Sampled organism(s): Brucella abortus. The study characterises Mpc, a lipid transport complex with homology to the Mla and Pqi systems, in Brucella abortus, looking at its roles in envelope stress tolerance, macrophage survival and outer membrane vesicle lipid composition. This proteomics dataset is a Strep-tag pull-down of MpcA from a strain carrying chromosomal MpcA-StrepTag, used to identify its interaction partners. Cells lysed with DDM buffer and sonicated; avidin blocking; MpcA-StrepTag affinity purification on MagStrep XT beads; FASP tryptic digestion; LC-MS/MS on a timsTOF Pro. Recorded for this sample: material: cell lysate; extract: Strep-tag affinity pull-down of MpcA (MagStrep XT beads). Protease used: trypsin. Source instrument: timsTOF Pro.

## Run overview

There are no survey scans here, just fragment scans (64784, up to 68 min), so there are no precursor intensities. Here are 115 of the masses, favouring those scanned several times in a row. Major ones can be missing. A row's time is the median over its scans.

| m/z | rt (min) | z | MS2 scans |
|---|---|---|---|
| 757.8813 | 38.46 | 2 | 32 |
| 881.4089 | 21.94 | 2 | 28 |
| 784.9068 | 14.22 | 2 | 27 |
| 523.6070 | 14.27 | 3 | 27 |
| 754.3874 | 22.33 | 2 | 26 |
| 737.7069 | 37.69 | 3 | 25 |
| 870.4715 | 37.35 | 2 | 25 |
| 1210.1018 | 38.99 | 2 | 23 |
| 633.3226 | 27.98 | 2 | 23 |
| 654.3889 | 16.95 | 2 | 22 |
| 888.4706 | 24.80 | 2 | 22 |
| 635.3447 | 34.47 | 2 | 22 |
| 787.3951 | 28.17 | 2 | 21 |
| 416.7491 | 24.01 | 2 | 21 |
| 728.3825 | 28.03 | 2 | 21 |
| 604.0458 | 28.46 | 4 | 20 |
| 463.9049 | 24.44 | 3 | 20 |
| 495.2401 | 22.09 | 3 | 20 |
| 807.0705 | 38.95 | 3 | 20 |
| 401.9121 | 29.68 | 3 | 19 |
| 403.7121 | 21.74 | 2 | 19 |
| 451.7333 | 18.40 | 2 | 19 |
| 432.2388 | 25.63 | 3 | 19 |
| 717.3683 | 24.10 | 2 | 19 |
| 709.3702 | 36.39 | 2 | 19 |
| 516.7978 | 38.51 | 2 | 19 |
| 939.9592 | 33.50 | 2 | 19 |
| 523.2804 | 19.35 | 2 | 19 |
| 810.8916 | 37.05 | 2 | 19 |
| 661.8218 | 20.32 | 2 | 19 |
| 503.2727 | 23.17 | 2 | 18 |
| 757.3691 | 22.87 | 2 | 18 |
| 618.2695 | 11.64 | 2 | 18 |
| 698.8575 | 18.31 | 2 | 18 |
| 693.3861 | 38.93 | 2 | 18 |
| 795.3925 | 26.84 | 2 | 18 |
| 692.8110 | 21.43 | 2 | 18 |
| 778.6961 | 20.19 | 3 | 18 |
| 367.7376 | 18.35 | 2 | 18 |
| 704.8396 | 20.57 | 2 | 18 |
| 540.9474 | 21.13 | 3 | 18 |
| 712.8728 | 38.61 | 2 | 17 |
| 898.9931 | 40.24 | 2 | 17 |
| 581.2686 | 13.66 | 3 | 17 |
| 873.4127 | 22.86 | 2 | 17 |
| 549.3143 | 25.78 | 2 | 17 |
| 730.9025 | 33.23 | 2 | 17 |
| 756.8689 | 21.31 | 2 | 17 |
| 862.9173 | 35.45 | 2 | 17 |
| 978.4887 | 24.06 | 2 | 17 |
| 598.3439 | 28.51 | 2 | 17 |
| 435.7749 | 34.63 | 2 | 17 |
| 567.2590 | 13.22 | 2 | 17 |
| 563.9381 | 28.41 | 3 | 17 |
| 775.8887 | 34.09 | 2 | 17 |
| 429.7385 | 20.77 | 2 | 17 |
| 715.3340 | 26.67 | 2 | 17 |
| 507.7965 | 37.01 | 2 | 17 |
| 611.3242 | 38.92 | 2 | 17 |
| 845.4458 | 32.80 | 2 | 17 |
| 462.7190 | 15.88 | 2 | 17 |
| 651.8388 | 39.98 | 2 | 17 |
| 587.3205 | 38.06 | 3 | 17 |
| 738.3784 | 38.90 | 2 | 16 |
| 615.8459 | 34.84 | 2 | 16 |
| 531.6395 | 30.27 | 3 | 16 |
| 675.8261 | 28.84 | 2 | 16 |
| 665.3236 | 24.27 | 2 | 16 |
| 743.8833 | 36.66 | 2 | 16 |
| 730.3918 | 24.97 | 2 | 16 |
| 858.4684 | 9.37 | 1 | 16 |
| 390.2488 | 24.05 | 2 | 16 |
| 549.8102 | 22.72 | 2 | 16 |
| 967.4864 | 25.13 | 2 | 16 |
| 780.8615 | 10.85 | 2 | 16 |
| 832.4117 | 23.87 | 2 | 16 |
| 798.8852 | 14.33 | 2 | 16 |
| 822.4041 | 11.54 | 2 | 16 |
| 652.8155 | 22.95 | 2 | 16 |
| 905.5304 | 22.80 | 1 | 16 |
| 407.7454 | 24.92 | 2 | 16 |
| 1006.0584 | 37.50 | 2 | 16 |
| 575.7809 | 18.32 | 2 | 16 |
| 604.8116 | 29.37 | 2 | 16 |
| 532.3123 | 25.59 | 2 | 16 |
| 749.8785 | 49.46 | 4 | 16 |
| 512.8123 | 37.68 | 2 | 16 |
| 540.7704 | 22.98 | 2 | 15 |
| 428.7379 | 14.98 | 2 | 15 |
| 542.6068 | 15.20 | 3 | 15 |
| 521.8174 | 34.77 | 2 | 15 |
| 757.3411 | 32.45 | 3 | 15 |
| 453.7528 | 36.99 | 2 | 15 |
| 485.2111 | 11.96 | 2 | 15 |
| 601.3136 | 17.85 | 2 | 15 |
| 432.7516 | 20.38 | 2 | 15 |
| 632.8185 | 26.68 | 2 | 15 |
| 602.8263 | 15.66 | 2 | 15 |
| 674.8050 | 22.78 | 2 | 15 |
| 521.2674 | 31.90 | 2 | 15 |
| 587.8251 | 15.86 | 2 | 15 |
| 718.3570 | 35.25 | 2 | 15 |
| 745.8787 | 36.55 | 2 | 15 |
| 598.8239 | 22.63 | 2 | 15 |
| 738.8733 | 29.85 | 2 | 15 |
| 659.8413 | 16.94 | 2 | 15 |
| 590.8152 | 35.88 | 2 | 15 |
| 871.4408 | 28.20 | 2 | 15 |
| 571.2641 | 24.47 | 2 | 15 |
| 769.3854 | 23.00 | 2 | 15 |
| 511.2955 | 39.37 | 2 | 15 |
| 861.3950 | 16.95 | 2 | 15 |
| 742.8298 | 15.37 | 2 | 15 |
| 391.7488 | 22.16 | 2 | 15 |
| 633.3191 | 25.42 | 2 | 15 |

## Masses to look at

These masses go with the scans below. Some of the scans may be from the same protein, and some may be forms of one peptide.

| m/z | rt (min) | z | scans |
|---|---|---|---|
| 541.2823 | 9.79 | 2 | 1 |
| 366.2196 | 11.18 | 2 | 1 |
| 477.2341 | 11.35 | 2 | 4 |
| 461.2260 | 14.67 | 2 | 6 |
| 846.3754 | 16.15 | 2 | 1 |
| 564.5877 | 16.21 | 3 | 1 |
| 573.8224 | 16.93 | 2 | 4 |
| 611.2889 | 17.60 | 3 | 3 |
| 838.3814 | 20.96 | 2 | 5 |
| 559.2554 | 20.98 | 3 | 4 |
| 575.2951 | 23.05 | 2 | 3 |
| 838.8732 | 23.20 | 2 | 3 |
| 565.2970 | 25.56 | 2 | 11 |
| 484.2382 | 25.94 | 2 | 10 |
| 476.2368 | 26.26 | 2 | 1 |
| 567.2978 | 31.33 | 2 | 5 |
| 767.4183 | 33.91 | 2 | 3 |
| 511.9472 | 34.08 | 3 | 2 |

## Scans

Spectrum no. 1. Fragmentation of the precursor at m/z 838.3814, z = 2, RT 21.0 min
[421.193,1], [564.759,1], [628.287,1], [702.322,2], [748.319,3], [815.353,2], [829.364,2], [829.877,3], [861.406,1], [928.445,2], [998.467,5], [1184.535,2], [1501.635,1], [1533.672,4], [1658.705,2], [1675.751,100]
Sequence: AAMFAGEHINNTEDR, probability 99%
Protein: Glucose-6-phosphate isomerase (pgi, Q57F73)
Identified fragments:
- y6, 748.319
- y7, 861.406
- y8, 998.467
- y10, 1184.535
- y11²⁺, 628.287
- y13, 1533.672
- b4, 421.193
- b8, 815.353
- b9, 928.445
- b14, 1501.635
- precursor-H2O²⁺, 829.364
- precursor-NH3²⁺, 829.877
- precursor, 1675.751

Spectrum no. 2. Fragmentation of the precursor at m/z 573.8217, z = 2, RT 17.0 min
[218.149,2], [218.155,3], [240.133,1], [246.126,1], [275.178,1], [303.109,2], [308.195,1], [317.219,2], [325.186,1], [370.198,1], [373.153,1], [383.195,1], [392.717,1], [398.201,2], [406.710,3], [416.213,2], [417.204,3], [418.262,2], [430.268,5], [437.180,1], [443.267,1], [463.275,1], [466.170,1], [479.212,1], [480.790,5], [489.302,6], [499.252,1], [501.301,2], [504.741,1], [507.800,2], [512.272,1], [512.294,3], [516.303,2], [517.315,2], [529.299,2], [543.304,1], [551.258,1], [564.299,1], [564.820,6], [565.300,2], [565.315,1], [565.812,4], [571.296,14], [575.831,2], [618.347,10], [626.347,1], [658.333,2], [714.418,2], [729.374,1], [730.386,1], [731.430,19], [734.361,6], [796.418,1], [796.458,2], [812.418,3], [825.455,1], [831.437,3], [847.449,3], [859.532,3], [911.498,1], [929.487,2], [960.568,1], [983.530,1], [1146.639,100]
Sequence: DATKLEATVAK, probability 99%
Protein: Glucose-6-phosphate isomerase (pgi, Q57F73)
Identified fragments:
- y2, 218.149
- y3, 317.219
- y4, 418.262
- y5, 489.302
- y6, 618.347
- y7, 731.430
- y8, 859.532
- y8²⁺, 430.268
- y9, 960.568
- y9²⁺, 480.790
- y10²⁺, 516.303
- b4, 416.213
- b5, 529.299
- b6, 658.333
- b7, 729.374
- b9, 929.487
- y10-NH3²⁺, 507.800
- b4-H2O, 398.201
- b5-NH3, 512.272
- b8-H2O, 812.418
- b8-H2O²⁺, 406.710
- b9-H2O, 911.498
- a5, 501.301
- precursor-H2O²⁺, 564.820
- precursor-NH3²⁺, 565.315
- precursor, 1146.639

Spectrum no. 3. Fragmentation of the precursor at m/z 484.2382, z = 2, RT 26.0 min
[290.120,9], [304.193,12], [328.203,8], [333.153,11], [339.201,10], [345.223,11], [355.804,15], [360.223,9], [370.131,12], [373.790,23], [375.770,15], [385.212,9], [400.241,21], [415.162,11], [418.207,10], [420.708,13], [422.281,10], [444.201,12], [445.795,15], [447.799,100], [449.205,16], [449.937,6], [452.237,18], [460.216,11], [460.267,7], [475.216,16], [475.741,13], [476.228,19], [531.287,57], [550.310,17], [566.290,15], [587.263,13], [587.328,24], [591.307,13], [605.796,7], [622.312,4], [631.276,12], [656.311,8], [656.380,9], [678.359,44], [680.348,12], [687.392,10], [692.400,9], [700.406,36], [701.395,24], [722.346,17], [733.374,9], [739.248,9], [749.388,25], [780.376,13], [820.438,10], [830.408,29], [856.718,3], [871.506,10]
Sequence: M[+15.9949]AAFADGIR, probability 99%
Protein: Glucose-6-phosphate isomerase (pgi, Q57F73)
Identified fragments:
- y3, 345.223
- y5, 531.287
- y6, 678.359
- y7, 749.388
- y8, 820.438
- b3, 290.120
- y3-NH3, 328.203
- precursor-CH4SO²⁺, 452.237

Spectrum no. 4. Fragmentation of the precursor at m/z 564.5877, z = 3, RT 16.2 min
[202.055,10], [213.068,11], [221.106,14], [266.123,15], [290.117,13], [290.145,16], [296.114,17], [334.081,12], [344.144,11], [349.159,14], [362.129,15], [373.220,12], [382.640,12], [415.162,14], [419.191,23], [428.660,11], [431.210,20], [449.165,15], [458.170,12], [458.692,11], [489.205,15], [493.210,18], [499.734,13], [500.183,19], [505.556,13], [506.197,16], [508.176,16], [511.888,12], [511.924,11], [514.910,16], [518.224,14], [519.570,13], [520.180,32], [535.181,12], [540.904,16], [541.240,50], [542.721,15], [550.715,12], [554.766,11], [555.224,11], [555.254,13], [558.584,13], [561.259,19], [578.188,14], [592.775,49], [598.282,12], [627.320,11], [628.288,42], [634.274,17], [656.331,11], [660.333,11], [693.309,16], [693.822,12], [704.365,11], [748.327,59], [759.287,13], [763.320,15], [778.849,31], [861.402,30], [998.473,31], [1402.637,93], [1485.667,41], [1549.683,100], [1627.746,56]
Against scan 1, this peptide measures about 15.99 Da heavier. The peaks in common include scan 1's y6, y7, y8 and y11²⁺. Moved by the same mass: scan 1's y13 to 1549.683.
Sequence: AAM[+15.9949]FAGEHINNTEDR, probability 99%
Protein: Glucose-6-phosphate isomerase (pgi, Q57F73)
Identified fragments:
- y2, 290.145
- y3, 419.191
- y5, 634.274
- y6, 748.327
- y7, 861.402
- y7²⁺, 431.210
- y8, 998.473
- y8²⁺, 499.734
- y10²⁺, 592.775
- y11²⁺, 628.288
- y12, 1402.637
- y13, 1549.683
- b3, 290.117
- y9-H2O²⁺, 555.254
- y12-NH3²⁺, 693.309
- y13-CH4SO, 1485.667
- precursor-H2O³⁺, 558.584

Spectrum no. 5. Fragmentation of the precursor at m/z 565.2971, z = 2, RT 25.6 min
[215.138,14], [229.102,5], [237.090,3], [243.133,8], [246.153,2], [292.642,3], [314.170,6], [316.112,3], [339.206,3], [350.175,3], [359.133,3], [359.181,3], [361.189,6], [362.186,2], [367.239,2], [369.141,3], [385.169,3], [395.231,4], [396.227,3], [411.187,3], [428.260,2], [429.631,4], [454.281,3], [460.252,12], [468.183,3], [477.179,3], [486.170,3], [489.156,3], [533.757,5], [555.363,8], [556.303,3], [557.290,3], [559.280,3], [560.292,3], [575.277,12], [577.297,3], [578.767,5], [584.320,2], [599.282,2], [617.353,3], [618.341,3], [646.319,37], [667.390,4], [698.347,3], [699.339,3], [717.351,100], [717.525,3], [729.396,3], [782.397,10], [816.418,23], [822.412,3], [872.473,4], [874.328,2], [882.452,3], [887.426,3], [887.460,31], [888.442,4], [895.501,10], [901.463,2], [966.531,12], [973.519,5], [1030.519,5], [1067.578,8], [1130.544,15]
Sequence: ELAVAADVEGR, probability 99%
Protein: Glucose-6-phosphate isomerase (pgi, Q57F73)
Identified fragments:
- y3, 361.189
- y4, 460.252
- y5, 575.277
- y6, 646.319
- y7, 717.351
- y7²⁺, 359.181
- y8, 816.418
- y9, 887.460
- b2, 243.133
- b3, 314.170
- y7-H2O, 699.339
- y7-H2O²⁺, 350.175
- b4-H2O, 395.231
- a2, 215.138

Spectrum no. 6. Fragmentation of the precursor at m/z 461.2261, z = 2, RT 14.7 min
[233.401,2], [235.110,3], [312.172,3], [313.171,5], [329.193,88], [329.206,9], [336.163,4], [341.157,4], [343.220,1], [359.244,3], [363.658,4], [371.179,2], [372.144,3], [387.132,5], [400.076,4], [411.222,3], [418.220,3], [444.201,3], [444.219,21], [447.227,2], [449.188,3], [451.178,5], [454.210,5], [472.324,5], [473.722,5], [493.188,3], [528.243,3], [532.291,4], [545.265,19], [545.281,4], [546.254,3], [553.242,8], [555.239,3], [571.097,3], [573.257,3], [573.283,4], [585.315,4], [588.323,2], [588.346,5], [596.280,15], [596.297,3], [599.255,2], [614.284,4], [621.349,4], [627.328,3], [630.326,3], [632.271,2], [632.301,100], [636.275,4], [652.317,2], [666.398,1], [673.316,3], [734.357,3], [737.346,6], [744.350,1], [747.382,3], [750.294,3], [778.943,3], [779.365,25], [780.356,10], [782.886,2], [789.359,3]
Sequence: AAFSTDPGR, probability 99%
Protein: Glucose-6-phosphate isomerase (pgi, Q57F73)
Identified fragments:
- y3, 329.193
- y4, 444.219
- y5, 545.265
- y6, 632.301
- y7, 779.365
- y3-NH3, 312.172
- y5-NH3, 528.243
- y6-H2O, 614.284
- int FS, 235.110
- int FSTD, 451.178

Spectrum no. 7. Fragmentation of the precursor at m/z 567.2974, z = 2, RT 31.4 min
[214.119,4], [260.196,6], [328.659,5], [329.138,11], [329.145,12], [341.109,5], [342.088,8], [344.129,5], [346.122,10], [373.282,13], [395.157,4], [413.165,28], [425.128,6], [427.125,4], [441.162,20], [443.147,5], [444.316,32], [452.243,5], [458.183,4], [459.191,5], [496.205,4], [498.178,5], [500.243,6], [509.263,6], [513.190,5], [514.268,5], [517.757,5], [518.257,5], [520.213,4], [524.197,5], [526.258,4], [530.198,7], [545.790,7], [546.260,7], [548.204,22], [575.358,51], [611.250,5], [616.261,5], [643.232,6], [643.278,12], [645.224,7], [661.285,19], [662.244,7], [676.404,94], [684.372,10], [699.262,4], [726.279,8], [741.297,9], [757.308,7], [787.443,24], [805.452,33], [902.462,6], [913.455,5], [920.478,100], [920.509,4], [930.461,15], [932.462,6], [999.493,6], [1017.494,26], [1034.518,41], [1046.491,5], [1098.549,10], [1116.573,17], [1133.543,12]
Sequence: VNDETMALLK, probability 99%
Protein: Glucose-6-phosphate isomerase (pgi, Q57F73)
Identified fragments:
- y2, 260.196
- y3, 373.282
- y4, 444.316
- y5, 575.358
- y6, 676.404
- y7, 805.452
- y8, 920.478
- y9, 1034.518
- y9²⁺, 517.757
- b2, 214.119
- b3, 329.145
- b4, 458.183
- y7-H2O, 787.443
- y8-H2O, 902.462
- y9-NH3, 1017.494
- b4-NH3, 441.162
- int DET, 346.122
- y9²⁺ isotope, 518.257

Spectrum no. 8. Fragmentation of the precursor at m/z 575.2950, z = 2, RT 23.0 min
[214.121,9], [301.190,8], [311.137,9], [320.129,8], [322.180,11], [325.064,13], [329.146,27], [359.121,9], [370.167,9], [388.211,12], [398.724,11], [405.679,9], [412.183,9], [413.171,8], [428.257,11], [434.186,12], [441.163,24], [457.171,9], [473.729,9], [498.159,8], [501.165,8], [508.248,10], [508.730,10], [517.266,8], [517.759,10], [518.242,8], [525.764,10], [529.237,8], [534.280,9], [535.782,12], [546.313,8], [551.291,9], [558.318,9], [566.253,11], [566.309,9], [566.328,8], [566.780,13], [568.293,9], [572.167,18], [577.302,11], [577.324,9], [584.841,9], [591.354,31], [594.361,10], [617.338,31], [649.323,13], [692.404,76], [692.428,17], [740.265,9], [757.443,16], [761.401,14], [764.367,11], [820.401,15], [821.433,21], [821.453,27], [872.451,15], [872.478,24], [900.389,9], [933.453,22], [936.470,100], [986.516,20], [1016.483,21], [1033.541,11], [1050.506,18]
Relative to scan 7, this peptide measures about 16.00 Da heavier. The peaks in common include that scan's b2 and b3. Moved by the same mass: that scan's y5 to 591.354, y6 to 692.404, y7 to 821.453, y8 to 936.470, y9 to 1050.506.
Sequence: VNDETM[+15.9949]ALLK, probability 99%
Protein: Glucose-6-phosphate isomerase (pgi, Q57F73)
Identified fragments:
- y5, 591.354
- y6, 692.404
- y7, 821.453
- y8, 936.470
- y9, 1050.506
- y9²⁺, 525.764
- b2, 214.121
- b3, 329.146
- y7-CH4SO, 757.443
- y8-CH4SO, 872.478
- y9-CH4SO, 986.516
- b3-H2O, 311.137
- b4-NH3, 441.163
- precursor-NH3²⁺, 566.780
- int TM[+15.9949]A, 320.129
- int NDE, 359.121

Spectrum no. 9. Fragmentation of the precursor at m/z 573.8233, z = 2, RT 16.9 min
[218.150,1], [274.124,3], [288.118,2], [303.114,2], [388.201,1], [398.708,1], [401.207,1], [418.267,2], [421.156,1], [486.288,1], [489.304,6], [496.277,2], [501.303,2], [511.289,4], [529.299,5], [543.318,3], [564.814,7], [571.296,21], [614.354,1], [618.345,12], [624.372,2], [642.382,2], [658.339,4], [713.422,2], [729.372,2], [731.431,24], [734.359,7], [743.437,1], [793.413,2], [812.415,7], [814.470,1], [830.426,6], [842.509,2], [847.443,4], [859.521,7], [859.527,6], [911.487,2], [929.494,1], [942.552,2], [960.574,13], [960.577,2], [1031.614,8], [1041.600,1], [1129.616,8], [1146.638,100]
Same precursor as scan 2 and at about the same time. Shared peaks include scan 2's b9, y2, y4, y5, y6, y7, y8 and y9.
Sequence: DATKLEATVAK, probability 99%
Protein: Glucose-6-phosphate isomerase (pgi, Q57F73)
Identified fragments:
- y2, 218.150
- y4, 418.267
- y5, 489.304
- y6, 618.345
- y7, 731.431
- y8, 859.527
- y9, 960.574
- y10, 1031.614
- b3, 288.118
- b5, 529.299
- b6, 658.339
- b7, 729.372
- b8, 830.426
- b9, 929.494
- y7-H2O, 713.422
- b5-H2O, 511.289
- b8-H2O, 812.415
- b9-H2O, 911.487
- a5, 501.303
- precursor-H2O²⁺, 564.814
- precursor, 1146.638
- int EATV, 401.207

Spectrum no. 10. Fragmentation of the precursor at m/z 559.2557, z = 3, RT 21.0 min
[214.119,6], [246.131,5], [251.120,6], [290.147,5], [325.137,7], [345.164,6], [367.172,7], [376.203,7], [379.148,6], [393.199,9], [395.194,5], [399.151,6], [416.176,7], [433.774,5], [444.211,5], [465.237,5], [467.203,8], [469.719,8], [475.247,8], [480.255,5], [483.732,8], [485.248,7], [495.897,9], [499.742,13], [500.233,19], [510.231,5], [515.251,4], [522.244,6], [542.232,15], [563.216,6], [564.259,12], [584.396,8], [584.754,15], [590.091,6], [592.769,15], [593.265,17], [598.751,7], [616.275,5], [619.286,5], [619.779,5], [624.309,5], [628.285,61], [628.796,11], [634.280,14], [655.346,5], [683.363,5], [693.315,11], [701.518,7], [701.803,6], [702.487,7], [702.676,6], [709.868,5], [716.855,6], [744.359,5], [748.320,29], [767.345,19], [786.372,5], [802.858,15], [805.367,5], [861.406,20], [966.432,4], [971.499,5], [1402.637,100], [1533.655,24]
Same neutral mass as scan 1, at another charge and at about the same time. Recurring here: scan 1's y6, y7, y11²⁺ and y13.
Sequence: AAMFAGEHINNTEDR, probability 99%
Protein: Glucose-6-phosphate isomerase (pgi, Q57F73)
Identified fragments:
- y2, 290.147
- y5, 634.280
- y6, 748.320
- y7, 861.406
- y8²⁺, 499.742
- y9²⁺, 564.259
- y10²⁺, 592.769
- y11²⁺, 628.285
- y12, 1402.637
- y13, 1533.655
- y13²⁺, 767.345
- y14²⁺, 802.858
- y5-H2O, 616.275
- y11-H2O²⁺, 619.286
- y11-NH3²⁺, 619.779
- y12-NH3²⁺, 693.315
- a3, 246.131
- y10²⁺ isotope, 593.265

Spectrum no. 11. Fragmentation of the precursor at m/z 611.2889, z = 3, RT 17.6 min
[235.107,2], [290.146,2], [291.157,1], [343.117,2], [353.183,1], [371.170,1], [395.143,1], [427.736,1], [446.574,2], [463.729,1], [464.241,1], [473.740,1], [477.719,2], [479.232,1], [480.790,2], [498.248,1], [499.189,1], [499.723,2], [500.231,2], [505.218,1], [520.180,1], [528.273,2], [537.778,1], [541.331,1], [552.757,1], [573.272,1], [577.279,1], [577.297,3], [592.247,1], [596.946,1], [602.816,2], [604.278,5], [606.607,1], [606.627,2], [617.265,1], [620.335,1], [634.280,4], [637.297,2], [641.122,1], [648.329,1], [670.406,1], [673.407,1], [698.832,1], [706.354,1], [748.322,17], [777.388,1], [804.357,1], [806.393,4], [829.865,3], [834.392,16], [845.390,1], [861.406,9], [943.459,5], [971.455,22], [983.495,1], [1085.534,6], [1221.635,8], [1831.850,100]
Against scan 1, this peptide measures about 156.10 Da heavier. Shared peaks include scan 1's y6 and y7. Shifted by that mass: scan 1's b4 to 577.297 (b5 here), b8 to 971.455 (b9 here).
Sequence: RAAMFAGEHINNTEDR, probability 99%
Protein: Glucose-6-phosphate isomerase (pgi, Q57F73)
Identified fragments:
- y2, 290.146
- y5, 634.280
- y6, 748.322
- y7, 861.406
- b5, 577.297
- b6, 648.329
- b7²⁺, 353.183
- b8, 834.392
- b9, 971.455
- y15-NH3²⁺, 829.865
- b9-NH3²⁺, 477.719
- b13-NH3²⁺, 698.832
- a6, 620.335
- a8, 806.393
- a9, 943.459
- precursor, 1831.850

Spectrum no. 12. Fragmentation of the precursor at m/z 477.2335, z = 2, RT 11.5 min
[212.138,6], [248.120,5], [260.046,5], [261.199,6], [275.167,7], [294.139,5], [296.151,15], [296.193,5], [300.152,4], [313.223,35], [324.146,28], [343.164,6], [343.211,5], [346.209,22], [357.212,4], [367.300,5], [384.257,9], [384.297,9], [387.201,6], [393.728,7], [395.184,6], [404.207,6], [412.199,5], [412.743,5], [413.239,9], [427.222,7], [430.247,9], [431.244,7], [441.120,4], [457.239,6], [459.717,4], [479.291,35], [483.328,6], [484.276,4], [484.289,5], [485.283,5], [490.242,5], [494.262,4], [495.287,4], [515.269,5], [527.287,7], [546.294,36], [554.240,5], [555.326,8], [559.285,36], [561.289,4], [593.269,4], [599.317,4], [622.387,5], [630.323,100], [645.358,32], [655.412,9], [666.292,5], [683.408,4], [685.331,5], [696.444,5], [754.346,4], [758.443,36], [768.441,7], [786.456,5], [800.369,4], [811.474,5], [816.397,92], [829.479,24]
Sequence: HWAESAPR, probability 99%
Protein: Glucose-6-phosphate isomerase (pgi, Q57F73)
Identified fragments:
- y3, 343.211
- y4, 430.247
- y5, 559.285
- y6, 630.323
- y7, 816.397
- b2, 324.146
- b3, 395.184
- a2, 296.151

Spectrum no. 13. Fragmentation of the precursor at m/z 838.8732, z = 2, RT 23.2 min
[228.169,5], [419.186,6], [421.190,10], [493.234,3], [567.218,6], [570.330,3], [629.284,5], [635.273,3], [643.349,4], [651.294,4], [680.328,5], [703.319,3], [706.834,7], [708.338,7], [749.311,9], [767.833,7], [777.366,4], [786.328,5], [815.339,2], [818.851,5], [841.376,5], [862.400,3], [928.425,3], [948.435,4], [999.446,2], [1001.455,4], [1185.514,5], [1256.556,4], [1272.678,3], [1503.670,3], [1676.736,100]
Against scan 1, this peptide measures about 0.98 Da heavier. Recurring here: scan 1's b4, b8 and b9. Moved by the same mass: that scan's y6 to 749.311, y7 to 862.400, y8 to 999.446, y10 to 1185.514.
Sequence: AAMFAGEHINN[+0.9840]TEDR, probability 75%; alternatively AAMFAGEHIN[+0.9840]NTEDR, probability 15%
Protein: Glucose-6-phosphate isomerase (pgi, Q57F73)
Identified fragments, taking the likeliest candidate:
- y3, 419.186
- y5, 635.273
- y6, 749.311
- y7, 862.400
- y8, 999.446
- y10, 1185.514
- y11, 1256.556
- y13²⁺, 767.833
- b4, 421.190
- b8, 815.339
- b9, 928.425
- precursor, 1676.736

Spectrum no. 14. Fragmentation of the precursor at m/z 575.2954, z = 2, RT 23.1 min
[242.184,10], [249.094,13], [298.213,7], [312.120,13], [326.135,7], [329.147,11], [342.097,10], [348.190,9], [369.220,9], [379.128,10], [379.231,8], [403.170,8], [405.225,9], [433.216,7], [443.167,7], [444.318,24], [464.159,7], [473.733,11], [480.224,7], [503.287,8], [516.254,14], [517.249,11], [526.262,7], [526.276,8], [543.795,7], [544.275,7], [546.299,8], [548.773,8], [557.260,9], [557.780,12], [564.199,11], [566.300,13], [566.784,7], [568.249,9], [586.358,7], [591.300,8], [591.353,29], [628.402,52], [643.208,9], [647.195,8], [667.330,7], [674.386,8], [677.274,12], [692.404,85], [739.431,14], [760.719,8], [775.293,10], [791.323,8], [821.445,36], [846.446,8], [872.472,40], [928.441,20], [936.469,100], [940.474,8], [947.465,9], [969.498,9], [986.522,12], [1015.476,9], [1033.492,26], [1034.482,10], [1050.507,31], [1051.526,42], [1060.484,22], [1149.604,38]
The same precursor as scan 8 and at about the same time. Shared peaks include scan 8's b3, y5, y6, y7, y8 and y9.
Sequence: VNDETM[+15.9949]ALLK, probability 99%
Protein: Glucose-6-phosphate isomerase (pgi, Q57F73)
Identified fragments:
- y4, 444.318
- y5, 591.353
- y6, 692.404
- y7, 821.445
- y8, 936.469
- y9, 1050.507
- b3, 329.147
- y2-H2O, 242.184
- y6-CH4SO, 628.402
- y6-H2O, 674.386
- y8-CH4SO, 872.472
- y9-CH4SO, 986.522
- y9-NH3, 1033.492
- y9-NH3²⁺, 517.249
- b3-NH3, 312.120
- precursor-NH3²⁺, 566.784
- int ALL, 298.213

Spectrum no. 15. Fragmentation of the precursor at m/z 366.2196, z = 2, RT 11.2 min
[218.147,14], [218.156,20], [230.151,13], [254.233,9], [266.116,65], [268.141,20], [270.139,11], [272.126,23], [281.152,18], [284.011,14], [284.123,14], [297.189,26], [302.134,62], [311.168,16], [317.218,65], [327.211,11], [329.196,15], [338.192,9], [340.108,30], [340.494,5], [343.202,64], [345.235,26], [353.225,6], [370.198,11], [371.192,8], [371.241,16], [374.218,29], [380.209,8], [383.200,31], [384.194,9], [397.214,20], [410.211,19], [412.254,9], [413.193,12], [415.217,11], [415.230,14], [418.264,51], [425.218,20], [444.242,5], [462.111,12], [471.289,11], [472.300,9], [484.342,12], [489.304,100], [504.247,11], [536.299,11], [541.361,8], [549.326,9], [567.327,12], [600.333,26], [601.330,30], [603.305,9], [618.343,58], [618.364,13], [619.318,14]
Relative to scan 2, this peptide measures about 415.20 Da lighter. Shared peaks include that scan's y2, y3, y4, y5 and y6.
Sequence: LEATVAK, probability 99%
Protein: Glucose-6-phosphate isomerase (pgi, Q57F73)
Identified fragments:
- y2, 218.147
- y3, 317.218
- y4, 418.264
- y5, 489.304
- y6, 618.343
- b4, 415.217
- y5-H2O, 471.289
- y6-H2O, 600.333
- int EAT-H2O, 284.123
- int EAT, 302.134

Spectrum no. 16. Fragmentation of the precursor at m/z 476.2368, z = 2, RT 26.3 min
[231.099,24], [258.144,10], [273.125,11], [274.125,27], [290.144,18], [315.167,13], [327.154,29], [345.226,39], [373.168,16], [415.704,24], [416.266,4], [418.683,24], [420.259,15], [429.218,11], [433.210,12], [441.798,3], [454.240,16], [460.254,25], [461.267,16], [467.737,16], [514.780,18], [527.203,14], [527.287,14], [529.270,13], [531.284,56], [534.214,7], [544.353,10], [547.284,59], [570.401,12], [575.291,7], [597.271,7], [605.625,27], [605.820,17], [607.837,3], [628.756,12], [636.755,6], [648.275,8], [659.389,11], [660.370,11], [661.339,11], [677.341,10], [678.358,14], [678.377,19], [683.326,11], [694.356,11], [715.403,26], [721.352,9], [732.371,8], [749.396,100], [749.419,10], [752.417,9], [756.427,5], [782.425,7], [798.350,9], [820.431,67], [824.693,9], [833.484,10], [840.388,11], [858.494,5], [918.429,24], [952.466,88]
Against scan 3, this peptide measures about 16.00 Da lighter. Recurring here: scan 3's y3, y5, y6, y7 and y8. Moved by the same mass: scan 3's b3 to 274.125.
Sequence: MAAFADGIR, probability 90%
Protein: Glucose-6-phosphate isomerase (pgi, Q57F73)
Identified fragments:
- y3, 345.226
- y4, 460.254
- y5, 531.284
- y6, 678.358
- y7, 749.396
- y8, 820.431
- b3, 274.125
- y6-NH3, 661.339
- y7-NH3, 732.371

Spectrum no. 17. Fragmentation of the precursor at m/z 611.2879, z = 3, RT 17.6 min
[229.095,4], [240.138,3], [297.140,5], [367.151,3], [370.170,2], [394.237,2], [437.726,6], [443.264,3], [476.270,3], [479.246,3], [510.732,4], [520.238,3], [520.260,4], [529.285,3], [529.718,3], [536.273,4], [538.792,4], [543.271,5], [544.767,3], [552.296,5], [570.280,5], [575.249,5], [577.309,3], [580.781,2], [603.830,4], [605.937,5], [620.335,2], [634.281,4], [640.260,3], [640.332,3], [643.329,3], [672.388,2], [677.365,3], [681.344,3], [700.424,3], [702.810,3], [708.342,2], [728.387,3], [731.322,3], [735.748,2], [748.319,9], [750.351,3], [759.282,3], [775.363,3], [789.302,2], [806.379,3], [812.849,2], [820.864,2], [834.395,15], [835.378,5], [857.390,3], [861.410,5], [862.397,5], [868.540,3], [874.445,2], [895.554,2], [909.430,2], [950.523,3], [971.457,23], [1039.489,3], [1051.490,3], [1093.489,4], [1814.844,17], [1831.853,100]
The same precursor as scan 11 and at about the same time. Recurring here: scan 11's b8, b9, y5, y6 and y7.
Sequence: RAAMFAGEHINNTEDR, probability 90%
Protein: Glucose-6-phosphate isomerase (pgi, Q57F73)
Identified fragments:
- y4, 520.238
- y5, 634.281
- y6, 748.319
- y7, 861.410
- b8, 834.395
- b9, 971.457
- b15-NH3²⁺, 820.864
- precursor, 1831.853

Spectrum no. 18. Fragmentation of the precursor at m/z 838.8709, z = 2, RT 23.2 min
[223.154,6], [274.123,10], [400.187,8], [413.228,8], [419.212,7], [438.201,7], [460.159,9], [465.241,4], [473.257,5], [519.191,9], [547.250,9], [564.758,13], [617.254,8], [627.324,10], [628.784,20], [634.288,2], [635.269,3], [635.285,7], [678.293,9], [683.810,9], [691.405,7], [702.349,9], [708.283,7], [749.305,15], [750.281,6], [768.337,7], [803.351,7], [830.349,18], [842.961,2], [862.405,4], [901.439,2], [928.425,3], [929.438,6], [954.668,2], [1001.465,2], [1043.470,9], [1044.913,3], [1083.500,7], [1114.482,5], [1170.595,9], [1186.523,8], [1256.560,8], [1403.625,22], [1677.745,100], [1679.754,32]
Against scan 1, the neutral mass is about 0.98 Da heavier. Shared peaks include that scan's b9. Shifted by that mass, divided by the ion's charge: scan 1's y6 to 749.305, y7 to 862.405, y11²⁺ to 628.784.
Sequence: AAMFAGEHIN[+0.9840]NTEDR, probability 95%
Protein: Glucose-6-phosphate isomerase (pgi, Q57F73)
Identified fragments:
- y5, 634.288
- y6, 749.305
- y7, 862.405
- y9²⁺, 564.758
- y11, 1256.560
- y11²⁺, 628.784
- y12, 1403.625
- y14²⁺, 803.351
- b3, 274.123
- b7, 678.293
- b9, 928.425
- b10, 1043.470
- y5-NH3, 617.254
- precursor-NH3²⁺, 830.349

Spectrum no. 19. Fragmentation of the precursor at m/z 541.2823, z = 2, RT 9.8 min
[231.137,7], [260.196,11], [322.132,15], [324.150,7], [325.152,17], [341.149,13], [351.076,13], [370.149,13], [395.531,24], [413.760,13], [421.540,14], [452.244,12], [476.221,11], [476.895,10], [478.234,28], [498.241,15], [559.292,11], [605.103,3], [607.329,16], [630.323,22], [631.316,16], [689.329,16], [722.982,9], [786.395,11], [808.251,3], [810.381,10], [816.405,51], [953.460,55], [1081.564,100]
Compared with scan 12, the neutral mass is about 128.10 Da heavier. Shared peaks include scan 12's y5, y6 and y7. Shifted by that mass: scan 12's b2 to 452.244 (b3 here).
Sequence: KHWAESAPR, probability 99%
Protein: Glucose-6-phosphate isomerase (pgi, Q57F73)
Identified fragments:
- y5, 559.292
- y6, 630.323
- y7, 816.405
- y8, 953.460
- b3, 452.244
- b7, 810.381
- precursor, 1081.564

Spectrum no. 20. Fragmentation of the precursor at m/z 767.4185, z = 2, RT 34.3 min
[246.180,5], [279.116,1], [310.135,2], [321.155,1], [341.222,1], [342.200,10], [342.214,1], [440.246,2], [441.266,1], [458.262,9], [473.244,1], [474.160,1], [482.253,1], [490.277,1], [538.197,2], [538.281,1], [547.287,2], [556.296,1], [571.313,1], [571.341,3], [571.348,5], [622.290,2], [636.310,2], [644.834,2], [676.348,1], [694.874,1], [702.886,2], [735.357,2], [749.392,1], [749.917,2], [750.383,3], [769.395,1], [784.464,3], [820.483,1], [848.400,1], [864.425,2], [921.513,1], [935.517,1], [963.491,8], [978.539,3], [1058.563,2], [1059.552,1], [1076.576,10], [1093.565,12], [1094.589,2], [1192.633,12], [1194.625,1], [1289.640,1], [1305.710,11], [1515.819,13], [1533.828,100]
Sequence: EVLVDGHNVLPDVK, probability 99%
Protein: Glucose-6-phosphate isomerase (pgi, Q57F73)
Identified fragments:
- y2, 246.180
- y4, 458.262
- y5, 571.348
- y7, 784.464
- y8, 921.513
- y9, 978.539
- y10, 1093.565
- y10²⁺, 547.287
- y11, 1192.633
- y12, 1305.710
- y13²⁺, 702.886
- b3, 342.200
- b4, 441.266
- b5, 556.296
- b7, 750.383
- b8, 864.425
- b9, 963.491
- b9²⁺, 482.253
- b10, 1076.576
- b12²⁺, 644.834
- y4-H2O, 440.246
- b5-H2O, 538.281
- b9-H2O²⁺, 473.244
- b10-H2O, 1058.563
- b10-NH3, 1059.552
- b12-NH3²⁺, 636.310
- precursor, 1533.828

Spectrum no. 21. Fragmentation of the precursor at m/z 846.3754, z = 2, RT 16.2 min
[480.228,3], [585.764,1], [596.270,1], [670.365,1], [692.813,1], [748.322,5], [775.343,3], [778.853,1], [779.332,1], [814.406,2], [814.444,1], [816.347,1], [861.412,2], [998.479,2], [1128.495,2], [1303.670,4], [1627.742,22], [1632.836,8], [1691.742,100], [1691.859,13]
Same neutral mass as scan 4, at another charge and at about the same time. The peaks in common include that scan's y6, y7 and y8.
Sequence: AAM[+15.9949]FAGEHINNTEDR, probability 90%
Protein: Glucose-6-phosphate isomerase (pgi, Q57F73)
Identified fragments:
- y6, 748.322
- y7, 861.412
- y8, 998.479
- y13²⁺, 775.343
- b13-H2O²⁺, 692.813
- precursor, 1691.742

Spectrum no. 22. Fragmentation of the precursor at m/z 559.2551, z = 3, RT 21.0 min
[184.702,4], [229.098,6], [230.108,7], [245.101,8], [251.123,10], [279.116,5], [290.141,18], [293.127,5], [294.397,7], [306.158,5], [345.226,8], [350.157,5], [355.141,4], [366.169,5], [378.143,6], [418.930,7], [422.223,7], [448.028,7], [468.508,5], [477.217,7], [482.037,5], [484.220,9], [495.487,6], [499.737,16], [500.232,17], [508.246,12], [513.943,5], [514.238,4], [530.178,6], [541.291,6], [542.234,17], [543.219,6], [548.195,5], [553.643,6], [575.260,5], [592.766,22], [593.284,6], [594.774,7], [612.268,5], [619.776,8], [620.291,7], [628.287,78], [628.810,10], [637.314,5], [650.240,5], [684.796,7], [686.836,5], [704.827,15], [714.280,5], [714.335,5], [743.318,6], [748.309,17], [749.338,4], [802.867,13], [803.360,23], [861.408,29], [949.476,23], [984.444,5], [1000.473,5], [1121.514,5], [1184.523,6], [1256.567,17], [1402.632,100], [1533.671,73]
Same precursor as scan 10 and at about the same time. The peaks in common include that scan's y6, y7, y8²⁺, y10²⁺, y11²⁺, y12, y13 and y14²⁺.
Sequence: AAMFAGEHINNTEDR, probability 99%
Protein: Glucose-6-phosphate isomerase (pgi, Q57F73)
Identified fragments:
- y2, 290.141
- y6, 748.309
- y7, 861.408
- y8²⁺, 499.737
- y10, 1184.523
- y10²⁺, 592.766
- y11²⁺, 628.287
- y12, 1402.632
- y13, 1533.671
- y14²⁺, 802.867
- y11-NH3²⁺, 619.776
- b12-H2O²⁺, 620.291
- b13-H2O²⁺, 684.796
- int MF-CO, 251.123
- int MF, 279.116

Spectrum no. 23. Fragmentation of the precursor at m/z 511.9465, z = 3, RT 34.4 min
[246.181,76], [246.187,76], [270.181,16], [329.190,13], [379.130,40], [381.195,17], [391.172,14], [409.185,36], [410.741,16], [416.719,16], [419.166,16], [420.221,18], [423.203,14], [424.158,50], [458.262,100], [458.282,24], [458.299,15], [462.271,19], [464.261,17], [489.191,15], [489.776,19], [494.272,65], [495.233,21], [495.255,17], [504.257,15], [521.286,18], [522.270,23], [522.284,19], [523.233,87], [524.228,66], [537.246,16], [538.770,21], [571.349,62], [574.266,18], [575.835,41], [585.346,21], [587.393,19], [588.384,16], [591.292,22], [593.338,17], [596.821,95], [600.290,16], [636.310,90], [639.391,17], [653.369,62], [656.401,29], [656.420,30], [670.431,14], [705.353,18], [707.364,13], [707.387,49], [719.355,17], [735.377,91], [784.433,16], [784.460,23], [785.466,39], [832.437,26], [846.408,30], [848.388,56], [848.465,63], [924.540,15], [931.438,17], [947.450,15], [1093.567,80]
The same neutral mass as scan 20, at another charge and at about the same time. The peaks in common include that scan's y2, y4, y5, y7 and y10.
Sequence: EVLVDGHNVLPDVK, probability 99%
Protein: Glucose-6-phosphate isomerase (pgi, Q57F73)
Identified fragments:
- y2, 246.181
- y4, 458.262
- y5, 571.349
- y7, 784.460
- y9²⁺, 489.776
- y10, 1093.567
- y11²⁺, 596.821
- y12²⁺, 653.369
- y10-NH3²⁺, 538.770
- b8-H2O, 846.408
- b12-NH3²⁺, 636.310
- int VDGH, 409.185
- int DGHN, 424.158
- int HNVL, 464.261

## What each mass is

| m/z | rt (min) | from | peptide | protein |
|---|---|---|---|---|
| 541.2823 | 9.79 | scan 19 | KHWAESAPR | pgi |
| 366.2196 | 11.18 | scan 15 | LEATVAK | pgi |
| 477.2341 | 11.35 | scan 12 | HWAESAPR | pgi |
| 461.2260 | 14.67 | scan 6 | AAFSTDPGR | pgi |
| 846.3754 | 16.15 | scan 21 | AAM[+15.9949]FAGEHINNTEDR | pgi |
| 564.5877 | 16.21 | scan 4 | AAM[+15.9949]FAGEHINNTEDR | pgi |
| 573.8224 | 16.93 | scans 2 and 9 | DATKLEATVAK | pgi |
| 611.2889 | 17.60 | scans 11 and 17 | RAAMFAGEHINNTEDR | pgi |
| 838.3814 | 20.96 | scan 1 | AAMFAGEHINNTEDR | pgi |
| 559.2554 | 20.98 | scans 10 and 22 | AAMFAGEHINNTEDR | pgi |
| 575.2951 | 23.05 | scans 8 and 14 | VNDETM[+15.9949]ALLK | pgi |
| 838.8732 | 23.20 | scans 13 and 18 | AAMFAGEHIN[+0.9840]NTEDR | pgi |
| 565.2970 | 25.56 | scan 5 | ELAVAADVEGR | pgi |
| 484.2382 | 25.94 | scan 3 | M[+15.9949]AAFADGIR | pgi |
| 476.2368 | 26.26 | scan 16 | MAAFADGIR | pgi |
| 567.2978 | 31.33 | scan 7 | VNDETMALLK | pgi |
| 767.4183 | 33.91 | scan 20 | EVLVDGHNVLPDVK | pgi |
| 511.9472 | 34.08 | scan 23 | EVLVDGHNVLPDVK | pgi |

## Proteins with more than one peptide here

- Scans 1, 2, 3, 4, 5, 6, 7, 8, 9, 10, 11, 12, 13, 14, 15, 16, 17, 18, 19, 20, 21, 22 and 23: 11 peptides of Glucose-6-phosphate isomerase (pgi, Q57F73). These scans cover residues 4-14, 17-25, 29-37, 57-93, 107-120 and 126-134 of its 549 residues.